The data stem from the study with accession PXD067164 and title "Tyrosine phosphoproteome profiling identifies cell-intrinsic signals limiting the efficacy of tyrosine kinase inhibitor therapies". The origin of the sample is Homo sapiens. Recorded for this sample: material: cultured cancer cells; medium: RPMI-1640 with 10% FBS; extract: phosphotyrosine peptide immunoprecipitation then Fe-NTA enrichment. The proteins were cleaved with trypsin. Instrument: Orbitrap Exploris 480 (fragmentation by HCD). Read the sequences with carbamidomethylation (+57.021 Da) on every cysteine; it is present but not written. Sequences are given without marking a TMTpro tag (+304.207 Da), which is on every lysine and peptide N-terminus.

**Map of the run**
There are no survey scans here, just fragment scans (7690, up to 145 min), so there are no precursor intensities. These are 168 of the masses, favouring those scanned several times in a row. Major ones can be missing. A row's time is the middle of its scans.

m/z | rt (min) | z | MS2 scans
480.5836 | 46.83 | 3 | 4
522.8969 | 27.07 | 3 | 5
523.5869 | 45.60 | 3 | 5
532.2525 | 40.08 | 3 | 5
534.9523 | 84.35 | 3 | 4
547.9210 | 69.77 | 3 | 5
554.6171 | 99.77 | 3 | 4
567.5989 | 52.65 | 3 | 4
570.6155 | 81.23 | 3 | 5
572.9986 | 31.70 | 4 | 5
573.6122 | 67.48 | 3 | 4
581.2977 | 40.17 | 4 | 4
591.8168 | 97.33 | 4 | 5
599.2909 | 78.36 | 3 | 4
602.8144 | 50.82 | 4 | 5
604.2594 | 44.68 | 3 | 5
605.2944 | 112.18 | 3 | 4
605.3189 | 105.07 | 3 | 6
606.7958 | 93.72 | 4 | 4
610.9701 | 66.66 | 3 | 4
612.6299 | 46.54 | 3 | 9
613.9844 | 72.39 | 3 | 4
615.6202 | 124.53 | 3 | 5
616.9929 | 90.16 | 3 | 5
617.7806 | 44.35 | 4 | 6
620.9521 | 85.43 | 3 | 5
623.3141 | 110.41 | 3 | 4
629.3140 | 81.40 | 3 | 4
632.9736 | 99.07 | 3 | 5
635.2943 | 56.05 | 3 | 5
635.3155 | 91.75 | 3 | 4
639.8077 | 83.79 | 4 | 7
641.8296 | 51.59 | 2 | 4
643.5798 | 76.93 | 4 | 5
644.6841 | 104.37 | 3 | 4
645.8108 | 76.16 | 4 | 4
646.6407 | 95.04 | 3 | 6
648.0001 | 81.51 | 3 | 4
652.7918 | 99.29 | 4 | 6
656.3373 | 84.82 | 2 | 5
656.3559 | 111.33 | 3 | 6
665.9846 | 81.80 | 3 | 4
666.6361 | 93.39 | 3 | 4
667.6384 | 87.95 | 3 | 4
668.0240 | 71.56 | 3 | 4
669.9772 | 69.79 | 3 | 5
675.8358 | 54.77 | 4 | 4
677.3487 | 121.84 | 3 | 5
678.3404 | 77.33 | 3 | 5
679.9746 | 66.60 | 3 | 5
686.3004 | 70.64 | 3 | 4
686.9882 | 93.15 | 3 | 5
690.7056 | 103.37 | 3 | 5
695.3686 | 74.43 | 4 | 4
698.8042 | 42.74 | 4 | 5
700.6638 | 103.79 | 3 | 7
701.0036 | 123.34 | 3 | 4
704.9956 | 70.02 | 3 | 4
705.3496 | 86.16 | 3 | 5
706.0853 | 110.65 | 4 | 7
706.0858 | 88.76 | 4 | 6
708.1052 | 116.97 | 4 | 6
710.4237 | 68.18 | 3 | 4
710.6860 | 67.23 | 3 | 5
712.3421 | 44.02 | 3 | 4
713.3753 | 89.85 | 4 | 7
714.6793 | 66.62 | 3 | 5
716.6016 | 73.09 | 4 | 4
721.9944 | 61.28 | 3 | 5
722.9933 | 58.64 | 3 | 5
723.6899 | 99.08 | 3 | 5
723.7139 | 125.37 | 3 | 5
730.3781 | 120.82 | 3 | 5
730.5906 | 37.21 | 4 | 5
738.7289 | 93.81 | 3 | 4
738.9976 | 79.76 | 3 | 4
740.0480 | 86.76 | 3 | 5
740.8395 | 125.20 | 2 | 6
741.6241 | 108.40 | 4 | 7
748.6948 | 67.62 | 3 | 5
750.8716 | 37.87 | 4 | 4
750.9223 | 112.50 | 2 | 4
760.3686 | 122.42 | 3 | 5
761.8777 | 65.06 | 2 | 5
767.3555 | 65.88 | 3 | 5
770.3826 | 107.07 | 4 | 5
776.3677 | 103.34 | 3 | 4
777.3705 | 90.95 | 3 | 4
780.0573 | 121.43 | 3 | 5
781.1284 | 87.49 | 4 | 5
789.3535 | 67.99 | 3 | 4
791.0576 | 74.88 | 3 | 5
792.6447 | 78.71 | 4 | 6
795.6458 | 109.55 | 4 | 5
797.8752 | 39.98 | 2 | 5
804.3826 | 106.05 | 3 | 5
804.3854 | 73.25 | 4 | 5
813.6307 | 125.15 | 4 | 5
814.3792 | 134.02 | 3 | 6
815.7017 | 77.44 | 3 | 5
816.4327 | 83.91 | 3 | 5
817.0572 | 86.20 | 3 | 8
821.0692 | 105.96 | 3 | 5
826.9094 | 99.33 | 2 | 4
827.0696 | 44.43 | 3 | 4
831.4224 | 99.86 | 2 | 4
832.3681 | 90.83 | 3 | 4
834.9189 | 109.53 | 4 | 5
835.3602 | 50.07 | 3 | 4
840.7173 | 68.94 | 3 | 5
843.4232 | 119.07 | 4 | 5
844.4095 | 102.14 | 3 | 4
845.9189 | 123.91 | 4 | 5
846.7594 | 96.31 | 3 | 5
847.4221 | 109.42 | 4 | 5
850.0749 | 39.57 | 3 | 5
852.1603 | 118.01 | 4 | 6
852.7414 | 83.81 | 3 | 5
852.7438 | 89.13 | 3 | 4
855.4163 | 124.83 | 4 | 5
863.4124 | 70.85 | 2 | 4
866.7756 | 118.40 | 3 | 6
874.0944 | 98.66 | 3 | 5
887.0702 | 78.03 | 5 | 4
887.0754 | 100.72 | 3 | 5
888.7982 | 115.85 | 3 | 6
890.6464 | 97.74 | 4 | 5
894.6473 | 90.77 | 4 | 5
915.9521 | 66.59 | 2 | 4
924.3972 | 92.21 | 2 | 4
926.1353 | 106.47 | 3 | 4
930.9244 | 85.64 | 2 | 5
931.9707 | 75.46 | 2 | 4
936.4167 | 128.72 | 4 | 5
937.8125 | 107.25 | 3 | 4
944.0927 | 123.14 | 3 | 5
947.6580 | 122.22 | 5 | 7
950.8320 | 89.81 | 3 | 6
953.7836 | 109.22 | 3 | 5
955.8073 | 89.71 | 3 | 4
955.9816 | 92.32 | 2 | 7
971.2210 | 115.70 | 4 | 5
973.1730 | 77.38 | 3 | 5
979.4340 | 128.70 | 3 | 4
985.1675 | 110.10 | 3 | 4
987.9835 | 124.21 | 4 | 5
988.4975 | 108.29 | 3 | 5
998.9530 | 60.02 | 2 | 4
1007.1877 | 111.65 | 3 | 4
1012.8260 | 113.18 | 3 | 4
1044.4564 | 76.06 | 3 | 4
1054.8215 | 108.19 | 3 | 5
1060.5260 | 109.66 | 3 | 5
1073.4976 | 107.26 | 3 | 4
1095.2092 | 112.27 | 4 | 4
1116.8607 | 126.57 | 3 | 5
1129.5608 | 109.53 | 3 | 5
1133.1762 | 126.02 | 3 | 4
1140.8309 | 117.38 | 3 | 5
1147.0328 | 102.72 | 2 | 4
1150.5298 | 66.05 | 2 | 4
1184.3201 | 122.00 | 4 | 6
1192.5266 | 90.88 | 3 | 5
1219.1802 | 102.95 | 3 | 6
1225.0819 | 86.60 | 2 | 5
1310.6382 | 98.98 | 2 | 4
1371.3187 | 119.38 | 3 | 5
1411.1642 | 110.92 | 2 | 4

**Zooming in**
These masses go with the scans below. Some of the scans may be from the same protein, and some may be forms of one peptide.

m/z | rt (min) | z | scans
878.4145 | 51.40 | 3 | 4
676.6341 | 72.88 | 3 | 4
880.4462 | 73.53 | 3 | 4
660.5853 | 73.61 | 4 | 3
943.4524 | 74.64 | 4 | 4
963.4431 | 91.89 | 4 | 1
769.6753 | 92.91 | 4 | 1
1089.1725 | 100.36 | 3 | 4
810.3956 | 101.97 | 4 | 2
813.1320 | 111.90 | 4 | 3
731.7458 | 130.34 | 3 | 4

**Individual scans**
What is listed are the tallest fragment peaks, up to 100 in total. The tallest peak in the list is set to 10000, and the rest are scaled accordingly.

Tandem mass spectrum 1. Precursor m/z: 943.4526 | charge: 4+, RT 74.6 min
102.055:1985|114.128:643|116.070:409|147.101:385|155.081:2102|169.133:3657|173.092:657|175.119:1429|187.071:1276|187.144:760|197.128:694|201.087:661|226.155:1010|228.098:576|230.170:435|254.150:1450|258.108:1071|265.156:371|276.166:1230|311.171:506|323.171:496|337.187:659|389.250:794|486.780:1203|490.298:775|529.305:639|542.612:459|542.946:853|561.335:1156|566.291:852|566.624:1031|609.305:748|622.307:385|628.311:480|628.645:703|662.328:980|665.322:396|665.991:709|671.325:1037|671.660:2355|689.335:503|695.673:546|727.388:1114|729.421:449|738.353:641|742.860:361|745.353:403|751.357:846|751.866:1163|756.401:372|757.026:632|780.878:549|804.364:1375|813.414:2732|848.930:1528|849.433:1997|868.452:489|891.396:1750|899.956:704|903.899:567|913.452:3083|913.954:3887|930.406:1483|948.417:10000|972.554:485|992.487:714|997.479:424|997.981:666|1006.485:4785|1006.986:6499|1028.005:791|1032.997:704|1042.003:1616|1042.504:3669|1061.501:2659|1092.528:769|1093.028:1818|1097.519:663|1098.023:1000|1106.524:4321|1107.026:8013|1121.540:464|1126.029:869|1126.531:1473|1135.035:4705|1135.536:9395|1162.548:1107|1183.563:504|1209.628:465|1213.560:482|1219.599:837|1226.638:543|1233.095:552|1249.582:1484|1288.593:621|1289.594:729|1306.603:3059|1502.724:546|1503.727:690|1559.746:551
Peak labels:
mz,ion
175.119,y1+ +R
276.166,y2+ +T
389.250,y3+ +L
490.298,y4+ +T
561.335,y5+ +A
804.364,y6+ +Y(ph)
891.396,y7+ +S
948.417,y8+ +G
1061.501,y9+ +L
1162.548,y10+ +T
1249.582,y11+ +S
1306.603,y12+ +G
1502.724,y14+ +PV
751.866,y14++
1559.746,y15+ +G
529.305,b2+ +SH
265.156,b2++
729.421,b4+ +SL
972.554,b6+ +SR
486.780,b6++
727.388,b11++
813.414,b13++ +GD
542.612,b13+++
848.930,b14++ +A
566.291,b14+++
913.452,b15++ +E
609.305,b15+++
628.311,b16+++ +G
1006.485,b17++ +E
671.325,b17+++
1042.003,b18++ +A
1106.524,b19++ +E
1135.035,b20++ +G
757.026,b20+++
1183.563,b21++ +P
1233.095,b22++ +V
930.406,y8-H2O+
1288.593,y12-H2O+
742.860,y14-H2O++
997.479,b17-H2O++
1032.997,b18-H2O++
1097.519,b19-H2O++
1126.029,b20-H2O++
1126.531,b20-NH3++
155.081,internal PG
169.133,internal PV-CO
173.092,internal AT
187.071,internal EG
197.128,internal PV
201.087,internal AE
254.150,internal GPV
258.108,internal AEG
311.171,internal GPVG
102.055,Imm-E
542.946,b13+++ isotope
566.624,b14+++ isotope
628.645,b16+++ isotope
671.660,b17+++ isotope
849.433,b14++ isotope
913.954,b15++ isotope
997.981,b17-H2O++ isotope
1006.986,b17++ isotope
1042.504,b18++ isotope
1098.023,b19-H2O++ isotope
1107.026,b19++ isotope
1135.536,b20++ isotope
1289.594,y12-H2O+ isotope
1503.727,y14+ isotope
Possible sequences:
1. SHSLSRPGPTEGDAEGEAEGPVGSTLGSY(ph)ATLTR | 99%
Protein: Caskin-2 (CASKIN2, Q8WXE0)

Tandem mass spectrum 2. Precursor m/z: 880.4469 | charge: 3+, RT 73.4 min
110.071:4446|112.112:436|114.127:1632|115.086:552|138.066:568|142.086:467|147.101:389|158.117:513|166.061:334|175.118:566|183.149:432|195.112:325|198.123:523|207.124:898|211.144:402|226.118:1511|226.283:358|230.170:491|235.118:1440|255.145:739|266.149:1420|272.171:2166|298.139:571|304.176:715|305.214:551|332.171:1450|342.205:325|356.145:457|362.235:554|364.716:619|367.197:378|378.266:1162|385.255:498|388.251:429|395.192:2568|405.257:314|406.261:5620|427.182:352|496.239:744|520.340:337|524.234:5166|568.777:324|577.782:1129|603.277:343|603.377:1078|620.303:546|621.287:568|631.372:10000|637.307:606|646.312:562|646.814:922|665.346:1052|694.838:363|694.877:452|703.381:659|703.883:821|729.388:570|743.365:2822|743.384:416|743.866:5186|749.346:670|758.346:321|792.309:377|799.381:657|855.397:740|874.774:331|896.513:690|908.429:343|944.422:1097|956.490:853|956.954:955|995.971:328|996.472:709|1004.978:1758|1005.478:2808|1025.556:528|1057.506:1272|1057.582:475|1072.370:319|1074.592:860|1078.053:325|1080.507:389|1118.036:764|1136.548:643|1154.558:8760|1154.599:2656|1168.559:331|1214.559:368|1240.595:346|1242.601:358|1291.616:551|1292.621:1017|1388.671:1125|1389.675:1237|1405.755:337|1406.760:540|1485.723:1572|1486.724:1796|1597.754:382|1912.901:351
Peak labels:
mz,ion
175.118,y1+ +R
272.171,y2+ +P
385.255,y3+ +L
944.422,y7+
1057.506,y8+ +L
1154.558,y9+ +P
577.782,y9++
1291.616,y10+ +H
646.312,y10++
1388.671,y11+ +P
694.838,y11++
1485.723,y12+ +P
743.365,y12++
1004.978,y17++
406.261,b1+ +T
631.372,b3+ +PQ
896.513,b6+ +PPA
1025.556,b7+ +E
1154.599,b8+ +E
743.384,b11++ +PPH
255.145,y2-NH3+
1136.548,y9-H2O+
568.777,y9-H2O++
637.307,y10-H2O++
995.971,y17-H2O++
996.472,y17-NH3++
378.266,a1+
603.377,a3+
874.774,prec-NH3+++
183.149,internal PL-CO
195.112,internal PP
198.123,internal PQ-CO
207.124,internal PH-CO
211.144,internal PL
226.118,internal PQ
235.118,internal PH
266.149,internal PPA
298.139,internal PAE
332.171,internal PPH
356.145,internal EEP
395.192,internal PPAE
427.182,internal PAEE
524.234,internal PPAEE
620.303,internal PQPPAE
621.287,internal PPAEEP
110.071,Imm-H
305.214,whole tag
1005.478,y17++ isotope
1389.675,y11+ isotope
1486.724,y12+ isotope
Possible sequences:
1. TPQPPAEEPPHPLTY(ph)SQLPR | 99%
Protein: Caskin-2 (CASKIN2, Q8WXE0)

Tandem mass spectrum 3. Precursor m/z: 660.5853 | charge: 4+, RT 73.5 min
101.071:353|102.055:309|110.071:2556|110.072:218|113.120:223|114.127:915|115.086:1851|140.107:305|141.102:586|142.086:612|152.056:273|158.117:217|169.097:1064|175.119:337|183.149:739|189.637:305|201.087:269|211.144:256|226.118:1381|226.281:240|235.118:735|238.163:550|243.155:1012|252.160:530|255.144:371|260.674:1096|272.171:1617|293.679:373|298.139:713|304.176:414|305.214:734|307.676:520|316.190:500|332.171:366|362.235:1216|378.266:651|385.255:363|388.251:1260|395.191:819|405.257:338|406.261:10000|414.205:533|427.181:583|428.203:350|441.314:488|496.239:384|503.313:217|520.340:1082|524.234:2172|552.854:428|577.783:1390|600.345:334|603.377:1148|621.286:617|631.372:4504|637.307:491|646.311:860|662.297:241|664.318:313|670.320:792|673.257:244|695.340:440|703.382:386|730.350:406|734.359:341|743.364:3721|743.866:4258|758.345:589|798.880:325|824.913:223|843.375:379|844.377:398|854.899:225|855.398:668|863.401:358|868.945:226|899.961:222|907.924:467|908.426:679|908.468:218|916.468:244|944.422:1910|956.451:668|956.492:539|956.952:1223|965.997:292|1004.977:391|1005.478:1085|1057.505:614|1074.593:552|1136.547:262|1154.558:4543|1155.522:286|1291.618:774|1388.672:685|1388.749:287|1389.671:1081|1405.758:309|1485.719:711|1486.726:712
The same neutral mass as scan 2, in a different charge state and at about the same time. Recurring here: scan 2's y9+, y9++, y10+, y10++, y11+, y12+, y12++ and y17++.
Peak labels:
mz,ion
175.119,y1+ +R
272.171,y2+ +P
385.255,y3+ +L
600.345,y5+ +SQ
843.375,y6+ +Y(ph)
944.422,y7+ +T
1057.505,y8+ +L
1154.558,y9+ +P
577.783,y9++
1291.618,y10+ +H
646.311,y10++
1388.672,y11+ +P
1485.719,y12+ +P
743.364,y12++
907.924,y15++ +AEE
956.451,y16++ +P
1004.977,y17++ +P
670.320,y17+++
406.261,b1+ +T
503.313,b2+ +P
631.372,b3+ +Q
255.144,y2-NH3+
1136.547,y9-H2O+
637.307,y10-H2O++
734.359,y12-H2O++
798.880,y13-H2O++
863.401,y14-H2O++
378.266,a1+
603.377,a3+
141.102,internal PA-CO
169.097,internal PA
183.149,internal PL-CO
201.087,internal AE
211.144,internal PL
226.118,internal PQ
235.118,internal PH
298.139,internal PAE
332.171,internal PPH
395.191,internal PPAE
427.181,internal PAEE
524.234,internal PPAEE
621.286,internal PPAEEP
101.071,Imm-Q
102.055,Imm-E
110.071,Imm-H
305.214,whole tag
743.866,y12++ isotope
844.377,y6+ isotope
908.426,y15++ isotope
956.952,y16++ isotope
1389.671,y11+ isotope
1486.726,y12+ isotope
Possible sequences:
1. TPQPPAEEPPHPLTY(ph)SQLPR | 99%
Protein: Caskin-2 (CASKIN2, Q8WXE0)

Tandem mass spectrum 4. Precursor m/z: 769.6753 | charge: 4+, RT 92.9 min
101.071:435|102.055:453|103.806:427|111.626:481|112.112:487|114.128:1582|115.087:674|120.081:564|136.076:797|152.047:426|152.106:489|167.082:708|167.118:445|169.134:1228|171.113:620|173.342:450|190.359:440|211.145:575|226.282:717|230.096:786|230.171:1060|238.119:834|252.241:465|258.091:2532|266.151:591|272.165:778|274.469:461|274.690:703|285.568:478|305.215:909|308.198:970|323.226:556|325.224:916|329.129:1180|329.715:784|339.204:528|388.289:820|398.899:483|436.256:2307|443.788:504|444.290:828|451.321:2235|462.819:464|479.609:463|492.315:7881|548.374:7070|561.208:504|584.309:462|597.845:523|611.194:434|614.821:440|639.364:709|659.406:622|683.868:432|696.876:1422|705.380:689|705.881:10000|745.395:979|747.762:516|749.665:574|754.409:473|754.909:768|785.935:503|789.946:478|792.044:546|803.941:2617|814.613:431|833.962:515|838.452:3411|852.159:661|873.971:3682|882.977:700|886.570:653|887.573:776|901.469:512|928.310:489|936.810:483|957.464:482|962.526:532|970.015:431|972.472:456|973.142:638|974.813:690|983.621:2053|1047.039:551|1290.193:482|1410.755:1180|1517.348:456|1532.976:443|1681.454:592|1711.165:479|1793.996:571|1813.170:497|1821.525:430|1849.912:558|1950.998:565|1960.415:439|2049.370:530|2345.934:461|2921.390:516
Peak labels:
mz,ion
451.321,y1+ +K
548.374,y2+ +P
274.690,y2++
886.570,y5+ +PLQ
443.788,y5++
983.621,y6+ +P
492.315,y6++
597.845,b4++
1410.755,b6+ +TD
705.881,b6++
754.409,b7++ +P
803.941,b8++ +V
882.977,b10++ +SA
1047.039,b13++ +PCA
659.406,y3-NH3+
639.364,b5-H2O++
696.876,b6-H2O++
838.452,b9-H2O++
873.971,b10-H2O++
211.145,internal PL
230.096,internal PC-CO
258.091,internal PC
266.151,internal APP
308.198,internal PPL
329.129,internal APC
339.204,internal PLQ
436.256,internal PPLQ
101.071,Imm-Q
136.076,Imm-Y
305.215,whole tag
754.909,b7++ isotope
Possible sequences:
1. KTY(ph)ITDPVSAPCAPPLQPK | 99%
Protein: Lipoma-preferred partner (LPP, Q93052)

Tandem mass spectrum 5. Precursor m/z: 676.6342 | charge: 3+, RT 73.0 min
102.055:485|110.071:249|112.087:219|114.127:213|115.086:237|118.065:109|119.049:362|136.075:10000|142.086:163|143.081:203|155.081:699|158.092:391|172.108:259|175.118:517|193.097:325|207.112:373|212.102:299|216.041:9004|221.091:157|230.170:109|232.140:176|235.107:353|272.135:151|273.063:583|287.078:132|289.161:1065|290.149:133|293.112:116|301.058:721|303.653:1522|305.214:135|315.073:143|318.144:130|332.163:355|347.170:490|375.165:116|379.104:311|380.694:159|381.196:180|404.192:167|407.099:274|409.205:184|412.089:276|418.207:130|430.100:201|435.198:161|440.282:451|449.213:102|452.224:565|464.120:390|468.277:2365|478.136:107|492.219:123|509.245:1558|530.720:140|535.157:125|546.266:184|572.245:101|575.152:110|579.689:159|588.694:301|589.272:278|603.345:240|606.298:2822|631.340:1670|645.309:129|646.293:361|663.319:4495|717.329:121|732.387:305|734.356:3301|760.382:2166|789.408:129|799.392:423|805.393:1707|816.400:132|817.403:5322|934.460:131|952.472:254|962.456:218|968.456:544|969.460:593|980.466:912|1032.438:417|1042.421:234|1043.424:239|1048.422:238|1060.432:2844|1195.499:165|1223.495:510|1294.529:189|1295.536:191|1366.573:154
Peak labels:
mz,ion
175.118,y1+ +R
232.140,y2+ +G
289.161,y3+ +G
452.224,y4+ +Y
509.245,y5+ +G
606.298,y6+ +P
303.653,y6++
663.319,y7+ +G
332.163,y7++
734.356,y8+ +A
805.393,y9+ +A
968.456,y10+ +Y
468.277,b1+ +Y
631.340,b2+ +Y
760.382,b3+ +E
817.403,b4+ +G
1060.432,b5+ +Y(ph)
1223.495,b6+ +Y
1294.529,b7+ +A
158.092,y1-NH3+
272.135,y3-NH3+
435.198,y4-NH3+
492.219,y5-NH3+
589.272,y6-NH3+
646.293,y7-NH3+
717.329,y8-NH3+
799.392,b4-H2O+
1042.421,b5-H2O+
440.282,a1+
603.345,a2+
732.387,a3+
789.408,a4+
1032.438,a5+
1195.499,a6+
115.086,internal AA-CO
143.081,internal AA
155.081,internal GP
193.097,internal GY-CO
207.112,internal YA-CO
212.102,internal GPG
221.091,internal GY
235.107,internal YA
273.063,internal GY(ph)-CO
293.112,internal YE
301.058,internal GY(ph)
318.144,internal PGY
375.165,internal GPGY
379.104,internal Y(ph)Y-CO
407.099,internal Y(ph)Y
412.089,internal EGY(ph)-H2O
430.100,internal EGY(ph)
464.120,internal GY(ph)Y
478.136,internal Y(ph)YA
535.157,internal GY(ph)YA
102.055,Imm-E
112.087,Imm-R-NH3
136.075,Imm-Y
216.041,Imm-Y(ph)
305.214,whole tag
969.460,y10+ isotope
1043.424,b5-H2O+ isotope
1295.536,b7+ isotope
Possible sequences:
1. YYEGY(ph)YAAGPGYGGR | 90%
2. YYEGYY(ph)AAGPGYGGR | 10%
Protein: Lipoma-preferred partner (LPP, Q93052)

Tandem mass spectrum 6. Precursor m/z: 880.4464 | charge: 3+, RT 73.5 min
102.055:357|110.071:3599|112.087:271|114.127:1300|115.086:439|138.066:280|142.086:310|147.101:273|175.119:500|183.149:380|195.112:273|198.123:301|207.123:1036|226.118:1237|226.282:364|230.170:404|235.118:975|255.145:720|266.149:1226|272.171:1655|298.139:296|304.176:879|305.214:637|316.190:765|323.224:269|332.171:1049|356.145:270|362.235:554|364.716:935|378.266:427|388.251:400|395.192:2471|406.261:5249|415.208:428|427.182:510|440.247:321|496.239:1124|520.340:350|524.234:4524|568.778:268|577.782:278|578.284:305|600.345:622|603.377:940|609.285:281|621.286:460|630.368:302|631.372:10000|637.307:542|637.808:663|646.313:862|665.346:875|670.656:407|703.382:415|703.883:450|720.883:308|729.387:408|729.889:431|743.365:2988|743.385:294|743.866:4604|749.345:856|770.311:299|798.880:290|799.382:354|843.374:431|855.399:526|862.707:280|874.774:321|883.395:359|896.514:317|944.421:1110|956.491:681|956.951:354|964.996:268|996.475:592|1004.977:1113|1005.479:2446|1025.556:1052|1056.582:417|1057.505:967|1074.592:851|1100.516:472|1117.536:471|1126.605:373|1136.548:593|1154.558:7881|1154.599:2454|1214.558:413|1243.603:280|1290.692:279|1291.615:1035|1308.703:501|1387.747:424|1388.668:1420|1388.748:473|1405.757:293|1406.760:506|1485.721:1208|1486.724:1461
The same precursor as scan 2 and at about the same time. The peaks in common include that scan's y9+, y9++, y10+, y10++, y11+, y12+, y12++ and y17++.
Peak labels:
mz,ion
175.119,y1+ +R
272.171,y2+ +P
600.345,y5+ +SQL
843.374,y6+ +Y(ph)
944.421,y7+ +T
1057.505,y8+ +L
1154.558,y9+ +P
577.782,y9++
1291.615,y10+ +H
646.313,y10++
1388.668,y11+ +P
1485.721,y12+ +P
743.365,y12++
1004.977,y17++
1117.536,y19++ +PQ
406.261,b1+ +T
631.372,b3+ +PQ
896.514,b6+ +PPA
1025.556,b7+ +E
1154.599,b8+ +E
743.385,b11++ +PPH
255.145,y2-NH3+
1136.548,y9-H2O+
568.778,y9-H2O++
637.307,y10-H2O++
798.880,y13-H2O++
378.266,a1+
603.377,a3+
1126.605,a8+
874.774,prec-NH3+++
195.112,internal PP
198.123,internal PQ-CO
207.123,internal PH-CO
226.118,internal PQ
235.118,internal PH
266.149,internal PPA
298.139,internal PAE
332.171,internal PPH
356.145,internal EEP
395.192,internal PPAE
427.182,internal PAEE
524.234,internal PPAEE
621.286,internal PPAEEP
770.311,internal PLTY(ph)SQ
102.055,Imm-E
110.071,Imm-H
112.087,Imm-R-NH3
305.214,whole tag
578.284,y9++ isotope
637.808,y10-H2O++ isotope
743.866,y12++ isotope
799.382,y13-H2O++ isotope
1005.479,y17++ isotope
1486.724,y12+ isotope
Possible sequences:
1. TPQPPAEEPPHPLTY(ph)SQLPR | 99%
Protein: Caskin-2 (CASKIN2, Q8WXE0)

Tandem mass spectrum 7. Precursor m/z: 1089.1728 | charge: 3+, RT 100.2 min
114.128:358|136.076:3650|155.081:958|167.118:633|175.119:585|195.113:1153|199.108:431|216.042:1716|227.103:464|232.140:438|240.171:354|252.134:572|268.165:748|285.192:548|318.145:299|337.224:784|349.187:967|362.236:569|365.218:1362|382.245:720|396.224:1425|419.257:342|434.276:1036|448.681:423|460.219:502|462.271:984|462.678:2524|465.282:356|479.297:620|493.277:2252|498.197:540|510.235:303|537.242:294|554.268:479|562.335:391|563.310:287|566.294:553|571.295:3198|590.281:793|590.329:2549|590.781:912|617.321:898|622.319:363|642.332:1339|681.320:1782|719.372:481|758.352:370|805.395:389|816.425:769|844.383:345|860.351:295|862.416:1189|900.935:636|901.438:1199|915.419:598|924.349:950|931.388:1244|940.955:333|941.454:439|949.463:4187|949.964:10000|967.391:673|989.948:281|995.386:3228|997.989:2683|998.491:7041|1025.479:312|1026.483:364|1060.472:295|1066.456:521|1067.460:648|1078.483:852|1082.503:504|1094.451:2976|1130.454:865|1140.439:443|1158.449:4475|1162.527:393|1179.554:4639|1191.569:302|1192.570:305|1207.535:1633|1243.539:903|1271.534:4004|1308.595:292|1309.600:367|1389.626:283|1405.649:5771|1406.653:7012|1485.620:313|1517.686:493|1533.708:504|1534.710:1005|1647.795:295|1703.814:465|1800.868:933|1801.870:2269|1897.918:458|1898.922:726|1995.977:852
Peak labels:
mz,ion
175.119,y1+ +R
232.140,y2+ +G
571.295,y5+ +PNQ
642.332,y6+ +A
805.395,y7+ +Y
862.416,y8+ +G
1025.479,y9+ +Y
1082.503,y10+ +G
1179.554,y11+ +P
590.281,y11++
1308.595,y12+ +E
1405.649,y13+ +P
1533.708,y14+ +Q
1703.814,y16+ +GL
1800.868,y17+ +P
900.935,y17++
1897.918,y18+ +P
949.463,y18++
997.989,y19++ +P
362.236,b1+ +G
419.257,b2+ +G
566.294,b3+ +M(ox)
681.320,b4+ +D
924.349,b5+ +Y(ph)
995.386,b6+ +A
1158.449,b7+ +Y
1271.534,b8+ +I
554.268,y5-NH3+
1162.527,y11-NH3+
758.352,y14-H2O++
940.955,y18-NH3++
617.321,b4-CH4SO+
860.351,b5-CH4SO+
931.388,b6-CH4SO+
1094.451,b7-CH4SO+
1140.439,b7-H2O+
1207.535,b8-CH4SO+
967.391,a6+
1130.454,a7+
1243.539,a8+
155.081,internal PG
167.118,internal PP-CO
195.113,internal PP
199.108,internal PE-CO
227.103,internal PE
252.134,internal PPG
268.165,internal PGL
318.145,internal PGY
349.187,internal PPPG
365.218,internal PPGL
396.224,internal PGLQ
462.271,internal PPPGL
493.277,internal PPGLQ
590.329,internal PPPGLQ
622.319,internal PGLQPE
136.076,Imm-Y
216.042,Imm-Y(ph)
590.781,y11++ isotope
901.438,y17++ isotope
941.454,y18-NH3++ isotope
1026.483,y9+ isotope
1309.600,y12+ isotope
1406.653,y13+ isotope
1898.922,y18+ isotope
Possible sequences:
1. GGM(ox)DY(ph)AYIPPPGLQPEPGYGYAPNQGR | 99%
Protein: Lipoma-preferred partner (LPP, Q93052)

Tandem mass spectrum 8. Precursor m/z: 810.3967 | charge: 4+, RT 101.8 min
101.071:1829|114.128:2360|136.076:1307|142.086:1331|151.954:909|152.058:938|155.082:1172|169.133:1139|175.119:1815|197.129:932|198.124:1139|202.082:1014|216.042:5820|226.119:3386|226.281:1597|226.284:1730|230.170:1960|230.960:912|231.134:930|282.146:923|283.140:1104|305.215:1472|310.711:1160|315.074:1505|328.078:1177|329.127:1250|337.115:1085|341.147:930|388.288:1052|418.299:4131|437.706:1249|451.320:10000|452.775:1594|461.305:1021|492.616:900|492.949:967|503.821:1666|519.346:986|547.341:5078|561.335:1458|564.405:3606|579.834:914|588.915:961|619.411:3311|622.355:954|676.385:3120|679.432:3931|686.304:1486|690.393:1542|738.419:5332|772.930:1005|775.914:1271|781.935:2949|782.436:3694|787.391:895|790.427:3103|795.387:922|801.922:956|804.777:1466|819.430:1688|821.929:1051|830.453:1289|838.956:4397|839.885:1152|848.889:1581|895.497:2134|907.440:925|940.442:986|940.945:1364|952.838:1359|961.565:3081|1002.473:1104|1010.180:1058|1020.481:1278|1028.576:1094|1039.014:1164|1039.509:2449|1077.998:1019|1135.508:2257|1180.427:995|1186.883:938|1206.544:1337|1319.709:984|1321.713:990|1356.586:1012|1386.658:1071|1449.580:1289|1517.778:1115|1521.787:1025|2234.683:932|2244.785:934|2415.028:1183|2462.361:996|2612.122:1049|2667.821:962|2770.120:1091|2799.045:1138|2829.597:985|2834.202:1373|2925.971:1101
Peak labels:
mz,ion
175.119,y1+ +R
503.821,y6++
561.335,y7++ +D
738.419,y10++ +PWA
492.616,y10+++
781.935,y11++ +S
838.956,y12++ +N
895.497,y13++ +L
418.299,b1+ +L
547.341,b2+ +E
676.385,b3+ +E
790.427,b4+ +N
1020.481,b6+ +DD
1135.508,b7+ +D
1206.544,b8+ +A
1449.580,b9+ +Y(ph)
772.930,y11-H2O++
1002.473,b6-H2O+
519.346,a2+
136.076,Imm-Y
216.042,Imm-Y(ph)
305.215,whole tag
492.949,y10+++ isotope
782.436,y11++ isotope
Possible sequences:
1. LEENDDDAY(ph)LNSPWADNTALKR | 99%
Protein: Cilia- and flagella-associated protein 298 (CFAP298, P57076)

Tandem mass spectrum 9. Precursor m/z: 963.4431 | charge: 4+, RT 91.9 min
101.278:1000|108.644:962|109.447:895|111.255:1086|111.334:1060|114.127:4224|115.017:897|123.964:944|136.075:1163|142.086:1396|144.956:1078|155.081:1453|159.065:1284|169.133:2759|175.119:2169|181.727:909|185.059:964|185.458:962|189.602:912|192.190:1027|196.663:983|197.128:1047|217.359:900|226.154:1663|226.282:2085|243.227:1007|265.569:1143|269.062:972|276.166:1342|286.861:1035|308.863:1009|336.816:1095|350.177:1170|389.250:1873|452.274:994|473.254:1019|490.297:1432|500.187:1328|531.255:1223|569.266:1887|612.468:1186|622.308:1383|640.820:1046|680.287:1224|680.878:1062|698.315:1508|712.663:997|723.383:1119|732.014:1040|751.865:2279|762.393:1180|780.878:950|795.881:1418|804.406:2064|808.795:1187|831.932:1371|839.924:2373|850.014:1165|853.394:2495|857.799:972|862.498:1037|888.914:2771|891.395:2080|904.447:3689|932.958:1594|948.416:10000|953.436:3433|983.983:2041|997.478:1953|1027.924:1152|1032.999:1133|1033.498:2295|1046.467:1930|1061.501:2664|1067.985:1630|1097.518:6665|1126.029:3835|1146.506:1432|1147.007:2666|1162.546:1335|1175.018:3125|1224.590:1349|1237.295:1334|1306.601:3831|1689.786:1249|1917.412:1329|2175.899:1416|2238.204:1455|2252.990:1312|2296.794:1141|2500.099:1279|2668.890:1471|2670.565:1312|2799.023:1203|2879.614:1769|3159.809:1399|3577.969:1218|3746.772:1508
Relative to scan 1, the neutral mass is about 79.96 Da heavier. The peaks in common include scan 1's y3+, y4+, y7+, y8+, y9+, y10+, y12+ and y14++. Shifted by that mass, divided by the ion's charge: that scan's b13++ to 853.394, b13+++ to 569.266, b14++ to 888.914, b15++ to 953.436, b17++ to 1046.467.
Peak labels:
mz,ion
175.119,y1+ +R
276.166,y2+ +T
389.250,y3+ +L
490.297,y4+ +T
891.395,y7+ +SY(ph)A
948.416,y8+ +G
1061.501,y9+ +L
531.255,y9++
1162.546,y10+ +T
1306.601,y12+ +GS
751.865,y14++ +PV
795.881,b12++
853.394,b13++ +D
569.266,b13+++
888.914,b14++ +A
953.436,b15++ +E
1046.467,b17++ +GE
1146.506,b19++ +AE
1175.018,b20++ +G
804.406,b13-H3PO4++
839.924,b14-H3PO4++
904.447,b15-H3PO4++
932.958,b16-H3PO4++
997.478,b17-H3PO4++
1032.999,b18-H3PO4++
1097.518,b19-H3PO4++
1126.029,b20-H3PO4++
155.081,internal PG
169.133,internal PV-CO
197.128,internal PV
136.075,Imm-Y
1033.498,b18-H3PO4++ isotope
1147.007,b19++ isotope
Possible sequences:
1. S(ph)HSLSRPGPTEGDAEGEAEGPVGSTLGSY(ph)ATLTR | 65%
2. SHS(ph)LSRPGPTEGDAEGEAEGPVGSTLGSY(ph)ATLTR | 20%
3. SHSLS(ph)RPGPTEGDAEGEAEGPVGSTLGSY(ph)ATLTR | 10%
4. SHSLSRPGPT(ph)EGDAEGEAEGPVGSTLGSY(ph)ATLTR | 5%
Protein: Caskin-2 (CASKIN2, Q8WXE0)

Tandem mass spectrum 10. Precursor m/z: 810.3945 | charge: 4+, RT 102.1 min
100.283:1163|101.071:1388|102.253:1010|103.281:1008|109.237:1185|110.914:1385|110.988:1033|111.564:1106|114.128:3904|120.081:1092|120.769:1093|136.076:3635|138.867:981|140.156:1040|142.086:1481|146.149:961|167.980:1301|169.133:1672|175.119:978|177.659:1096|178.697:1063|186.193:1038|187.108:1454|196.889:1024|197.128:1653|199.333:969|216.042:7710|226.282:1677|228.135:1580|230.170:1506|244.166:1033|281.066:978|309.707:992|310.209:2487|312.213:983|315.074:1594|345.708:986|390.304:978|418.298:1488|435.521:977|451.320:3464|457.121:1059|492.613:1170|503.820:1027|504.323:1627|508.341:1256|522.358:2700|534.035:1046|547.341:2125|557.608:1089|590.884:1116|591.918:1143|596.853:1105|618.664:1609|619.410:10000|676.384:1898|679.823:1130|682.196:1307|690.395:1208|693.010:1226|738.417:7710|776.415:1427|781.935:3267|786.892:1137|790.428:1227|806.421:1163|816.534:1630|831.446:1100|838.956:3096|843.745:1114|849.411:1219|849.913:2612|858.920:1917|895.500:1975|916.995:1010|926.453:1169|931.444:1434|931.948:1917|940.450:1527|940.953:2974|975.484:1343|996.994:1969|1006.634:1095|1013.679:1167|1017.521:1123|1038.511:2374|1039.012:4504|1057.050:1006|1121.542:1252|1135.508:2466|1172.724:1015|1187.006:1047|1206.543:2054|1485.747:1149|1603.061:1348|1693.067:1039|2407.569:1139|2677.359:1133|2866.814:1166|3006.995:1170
The same precursor as scan 8 and at about the same time. The peaks in common include scan 8's b8+, y1+, y6++, y10++, y10+++, y11++, y12++ and y13++.
Peak labels:
mz,ion
175.119,y1+ +R
1006.634,y6+
503.820,y6++
596.853,y8++ +AD
738.417,y10++ +PW
492.613,y10+++
781.935,y11++ +S
838.956,y12++ +N
895.500,y13++ +L
418.298,b1+ +L
547.341,b2+ +E
676.384,b3+ +E
790.428,b4+ +N
1135.508,b7+ +DDD
1206.543,b8+ +A
390.304,a1+
136.076,Imm-Y
216.042,Imm-Y(ph)
Possible sequences:
1. LEENDDDAY(ph)LNSPWADNTALKR | 99%
Protein: Cilia- and flagella-associated protein 298 (CFAP298, P57076)

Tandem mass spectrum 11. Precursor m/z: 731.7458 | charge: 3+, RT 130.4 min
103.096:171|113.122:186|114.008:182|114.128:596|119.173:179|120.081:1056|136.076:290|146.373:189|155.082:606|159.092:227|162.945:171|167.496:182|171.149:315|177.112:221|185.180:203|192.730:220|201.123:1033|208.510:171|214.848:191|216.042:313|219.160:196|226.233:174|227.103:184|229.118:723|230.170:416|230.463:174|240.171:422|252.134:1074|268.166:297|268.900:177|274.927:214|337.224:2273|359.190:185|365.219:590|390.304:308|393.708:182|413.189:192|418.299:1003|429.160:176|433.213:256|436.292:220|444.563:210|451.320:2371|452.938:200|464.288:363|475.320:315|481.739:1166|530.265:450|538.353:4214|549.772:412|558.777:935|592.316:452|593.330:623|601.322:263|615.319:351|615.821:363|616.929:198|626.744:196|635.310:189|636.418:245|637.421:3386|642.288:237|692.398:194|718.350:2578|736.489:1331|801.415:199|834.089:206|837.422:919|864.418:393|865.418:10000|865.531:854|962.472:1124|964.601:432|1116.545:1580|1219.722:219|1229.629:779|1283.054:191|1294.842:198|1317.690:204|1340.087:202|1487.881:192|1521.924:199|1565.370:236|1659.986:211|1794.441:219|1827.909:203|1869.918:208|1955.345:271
Peak labels:
mz,ion
451.320,y1+ +K
538.353,y2+ +S
637.421,y3+ +V
736.489,y4+ +V
865.531,y5+ +E
964.601,y6+ +V
418.299,b1+ +I
475.320,b2+ +G
718.350,b3+ +Y(ph)
865.418,b4+ +F
962.472,b5+ +P
1116.545,b7+ +PG
1229.629,b8+ +I
390.304,a1+
837.422,a4+
155.082,internal PG
201.123,internal VE-CO
229.118,internal VE
252.134,internal PPG
268.166,internal PGI
365.219,internal PPGI
464.288,internal PPGIV
593.330,internal PPGIVE
120.081,Imm-F
136.076,Imm-Y
216.042,Imm-Y(ph)
Possible sequences:
1. IGY(ph)FPPGIVEVVSK | 99%
Protein: Caskin-2 (CASKIN2, Q8WXE0)

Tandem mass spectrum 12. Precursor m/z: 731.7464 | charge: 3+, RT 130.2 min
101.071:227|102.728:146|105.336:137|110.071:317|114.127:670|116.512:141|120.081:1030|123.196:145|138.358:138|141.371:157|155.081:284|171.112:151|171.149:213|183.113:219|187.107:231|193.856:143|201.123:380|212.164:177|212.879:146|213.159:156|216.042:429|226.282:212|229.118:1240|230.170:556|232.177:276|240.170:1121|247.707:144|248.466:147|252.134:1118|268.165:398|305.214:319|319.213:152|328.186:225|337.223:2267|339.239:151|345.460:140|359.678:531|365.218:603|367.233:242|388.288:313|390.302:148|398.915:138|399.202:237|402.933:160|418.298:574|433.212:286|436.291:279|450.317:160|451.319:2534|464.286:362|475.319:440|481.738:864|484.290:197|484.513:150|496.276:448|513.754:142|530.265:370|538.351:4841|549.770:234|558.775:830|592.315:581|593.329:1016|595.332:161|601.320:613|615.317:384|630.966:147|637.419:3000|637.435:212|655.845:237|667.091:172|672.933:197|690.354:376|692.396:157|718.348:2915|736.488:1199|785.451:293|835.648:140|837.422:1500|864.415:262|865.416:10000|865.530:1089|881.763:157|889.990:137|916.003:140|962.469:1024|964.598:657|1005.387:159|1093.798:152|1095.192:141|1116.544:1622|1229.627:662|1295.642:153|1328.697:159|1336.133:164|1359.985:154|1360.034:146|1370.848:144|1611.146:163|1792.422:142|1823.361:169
The same precursor as scan 11 and at about the same time. The peaks in common include scan 11's b7+, b8+, y1+, y2+, y3+, y4+, y5+ and y6+.
Peak labels:
mz,ion
451.319,y1+ +K
538.351,y2+ +S
637.419,y3+ +V
319.213,y3++
736.488,y4+ +V
865.530,y5+ +E
964.598,y6+ +V
418.298,b1+ +I
475.319,b2+ +G
718.348,b3+ +Y(ph)
865.416,b4+ +F
962.469,b5+ +P
1116.544,b7+ +PG
1229.627,b8+ +I
1328.697,b9+ +V
390.302,a1+
690.354,a3+
837.422,a4+
155.081,internal PG
171.112,internal GI
187.107,internal VS
201.123,internal VE-CO
213.159,internal IV
229.118,internal VE
252.134,internal PPG
268.165,internal PGI
328.186,internal VEV
365.218,internal PPGI
367.233,internal PGIV
399.202,internal FPPG
464.286,internal PPGIV
496.276,internal PGIVE
593.329,internal PPGIVE
120.081,Imm-F
216.042,Imm-Y(ph)
305.214,whole tag
Possible sequences:
1. IGY(ph)FPPGIVEVVSK | 99%
Protein: Caskin-2 (CASKIN2, Q8WXE0)

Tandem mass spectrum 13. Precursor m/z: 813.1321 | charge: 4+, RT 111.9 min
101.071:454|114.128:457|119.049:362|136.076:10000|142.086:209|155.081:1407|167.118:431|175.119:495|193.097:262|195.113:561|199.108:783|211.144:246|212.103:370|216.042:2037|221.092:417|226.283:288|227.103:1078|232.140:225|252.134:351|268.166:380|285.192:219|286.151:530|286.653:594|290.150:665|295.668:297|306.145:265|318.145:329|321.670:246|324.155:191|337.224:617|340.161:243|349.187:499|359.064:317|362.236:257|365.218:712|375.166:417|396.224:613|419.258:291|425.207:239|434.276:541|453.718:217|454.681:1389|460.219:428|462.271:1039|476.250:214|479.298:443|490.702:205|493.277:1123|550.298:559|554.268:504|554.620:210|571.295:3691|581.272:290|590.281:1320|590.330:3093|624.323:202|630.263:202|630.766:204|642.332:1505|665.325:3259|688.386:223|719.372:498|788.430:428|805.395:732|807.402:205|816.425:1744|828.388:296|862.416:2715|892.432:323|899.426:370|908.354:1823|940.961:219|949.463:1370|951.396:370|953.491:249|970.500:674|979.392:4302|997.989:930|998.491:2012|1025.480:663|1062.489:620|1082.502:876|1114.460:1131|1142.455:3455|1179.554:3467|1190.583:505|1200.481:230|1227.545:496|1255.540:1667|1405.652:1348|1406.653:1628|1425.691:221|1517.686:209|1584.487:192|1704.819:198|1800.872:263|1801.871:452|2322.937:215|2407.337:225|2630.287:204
Compared with scan 7, the neutral mass is about 16.00 Da lighter. Shared peaks include scan 7's y9+, y10+, y11+, y11++, y13+, y17+, y18++ and y19++. Shifted by that mass: that scan's b3+ to 550.298, b4+ to 665.325, b5+ to 908.354, b6+ to 979.392, b7+ to 1142.455.
Peak labels:
mz,ion
175.119,y1+ +R
232.140,y2+ +G
571.295,y5+ +PNQ
286.151,y5++
642.332,y6+ +A
321.670,y6++
805.395,y7+ +Y
862.416,y8+ +G
1025.480,y9+ +Y
1082.502,y10+ +G
1179.554,y11+ +P
590.281,y11++
1405.652,y13+ +PE
1800.872,y17+
949.463,y18++ +P
997.989,y19++ +P
362.236,b1+ +G
419.258,b2+ +G
550.298,b3+ +M
665.325,b4+ +D
908.354,b5+ +Y(ph)
979.392,b6+ +A
1142.455,b7+ +Y
1255.540,b8+ +I
554.268,y5-NH3+
892.432,y17-NH3++
951.396,a6+
1114.460,a7+
1227.545,a8+
155.081,internal PG
167.118,internal PP-CO
193.097,internal GY-CO
195.113,internal PP
199.108,internal PE-CO
211.144,internal IP
212.103,internal PN
221.092,internal GY
227.103,internal PE
252.134,internal PPG
268.166,internal PGL
306.145,internal PEP-H2O
318.145,internal PGY
324.155,internal PEP
340.161,internal PNQ
349.187,internal PPPG
359.064,internal DY(ph)
365.218,internal PPGL
375.166,internal PGYG
396.224,internal PGLQ
462.271,internal PPPGL
493.277,internal PPGLQ
590.330,internal PPPGLQ
101.071,Imm-Q
136.076,Imm-Y
216.042,Imm-Y(ph)
998.491,y19++ isotope
1406.653,y13+ isotope
1801.871,y17+ isotope
Possible sequences:
1. GGMDY(ph)AYIPPPGLQPEPGYGYAPNQGR | 98%
Protein: Lipoma-preferred partner (LPP, Q93052)

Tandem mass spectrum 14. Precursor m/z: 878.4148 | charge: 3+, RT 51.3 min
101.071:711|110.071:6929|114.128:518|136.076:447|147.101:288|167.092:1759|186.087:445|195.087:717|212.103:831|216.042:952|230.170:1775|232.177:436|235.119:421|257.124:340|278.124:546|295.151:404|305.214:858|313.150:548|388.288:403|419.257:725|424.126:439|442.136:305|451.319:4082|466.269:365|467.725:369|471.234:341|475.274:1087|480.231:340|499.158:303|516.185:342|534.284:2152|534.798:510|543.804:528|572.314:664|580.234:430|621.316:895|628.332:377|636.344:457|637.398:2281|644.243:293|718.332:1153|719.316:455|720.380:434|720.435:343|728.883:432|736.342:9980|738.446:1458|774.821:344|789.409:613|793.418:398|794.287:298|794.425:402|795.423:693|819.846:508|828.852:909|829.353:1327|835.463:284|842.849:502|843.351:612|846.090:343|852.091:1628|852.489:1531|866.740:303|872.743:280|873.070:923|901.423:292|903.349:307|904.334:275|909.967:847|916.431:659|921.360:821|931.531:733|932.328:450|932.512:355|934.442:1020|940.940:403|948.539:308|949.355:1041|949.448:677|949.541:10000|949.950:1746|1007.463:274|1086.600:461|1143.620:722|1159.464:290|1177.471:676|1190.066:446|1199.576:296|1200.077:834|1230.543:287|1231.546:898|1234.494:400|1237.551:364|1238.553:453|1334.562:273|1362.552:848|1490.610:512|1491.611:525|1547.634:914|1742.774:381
Peak labels:
mz,ion
451.319,y1+ +K
637.398,y2+ +W
738.446,y3+ +T
852.489,y4+ +N
949.541,y5+ +P
475.274,y5++
1086.600,y6+ +H
543.804,y6++
1143.620,y7+ +G
572.314,y7++
636.344,y8++ +Q
728.883,y10++ +GQ
949.448,y13++ +PTY(ph)
419.257,b1+ +N
534.284,b2+ +D
621.316,b3+ +S
736.342,b4+ +D
934.442,b6+ +PT
1177.471,b7+ +Y(ph)
1234.494,b8+ +G
1362.552,b9+ +Q
1490.610,b10+ +Q
1547.634,b11+ +G
842.849,b12++ +H
720.435,y3-H2O+
835.463,y4-NH3+
931.531,y5-H2O+
932.512,y5-NH3+
466.269,y5-H2O++
534.798,y6-H2O++
940.940,y13-NH3++
718.332,b4-H2O+
719.316,b4-NH3+
916.431,b6-H2O+
1159.464,b7-H2O+
1334.562,a9+
872.743,prec-NH3+++
167.092,internal GH-CO
186.087,internal GQ
195.087,internal GH
212.103,internal PN
235.119,internal HP
257.124,internal QQ
313.150,internal PNT
424.126,internal PTY(ph)-H2O
442.136,internal PTY(ph)
499.158,internal PTY(ph)G
101.071,Imm-Q
110.071,Imm-H
136.076,Imm-Y
216.042,Imm-Y(ph)
305.214,whole tag
843.351,b12++ isotope
1491.611,b10+ isotope
Possible sequences:
1. NDSDPTY(ph)GQQGHPNTWK | 99%
Protein: Lipoma-preferred partner (LPP, Q93052)

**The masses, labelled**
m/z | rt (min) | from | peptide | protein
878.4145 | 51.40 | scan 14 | NDSDPTY(ph)GQQGHPNTWK | LPP
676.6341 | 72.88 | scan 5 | YYEGY(ph)YAAGPGYGGR (site uncertain) | LPP
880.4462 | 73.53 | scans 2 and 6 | TPQPPAEEPPHPLTY(ph)SQLPR | CASKIN2
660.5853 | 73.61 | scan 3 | TPQPPAEEPPHPLTY(ph)SQLPR | CASKIN2
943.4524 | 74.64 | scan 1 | SHSLSRPGPTEGDAEGEAEGPVGSTLGSY(ph)ATLTR | CASKIN2
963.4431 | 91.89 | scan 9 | S(ph)HSLSRPGPTEGDAEGEAEGPVGSTLGSY(ph)ATLTR (site uncertain) | CASKIN2
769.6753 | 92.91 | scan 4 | KTY(ph)ITDPVSAPCAPPLQPK | LPP
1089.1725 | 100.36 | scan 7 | GGM(ox)DY(ph)AYIPPPGLQPEPGYGYAPNQGR | LPP
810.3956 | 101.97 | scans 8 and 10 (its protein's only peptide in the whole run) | LEENDDDAY(ph)LNSPWADNTALKR | CFAP298 (rests on one peptide)
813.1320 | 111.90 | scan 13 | GGMDY(ph)AYIPPPGLQPEPGYGYAPNQGR | LPP
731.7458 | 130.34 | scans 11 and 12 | IGY(ph)FPPGIVEVVSK | CASKIN2

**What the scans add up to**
- Scans 1, 2, 3, 6, 9, 11 and 12: 3 peptides of Caskin-2 (CASKIN2, Q8WXE0). These scans cover residues 334-347, 370-389 and 798-831 of its 1202 residues.
- Scans 4, 5, 7, 13 and 14: 4 peptides of Lipoma-preferred partner (LPP, Q93052). These scans cover residues 269-327 and 353-371 of its 612 residues.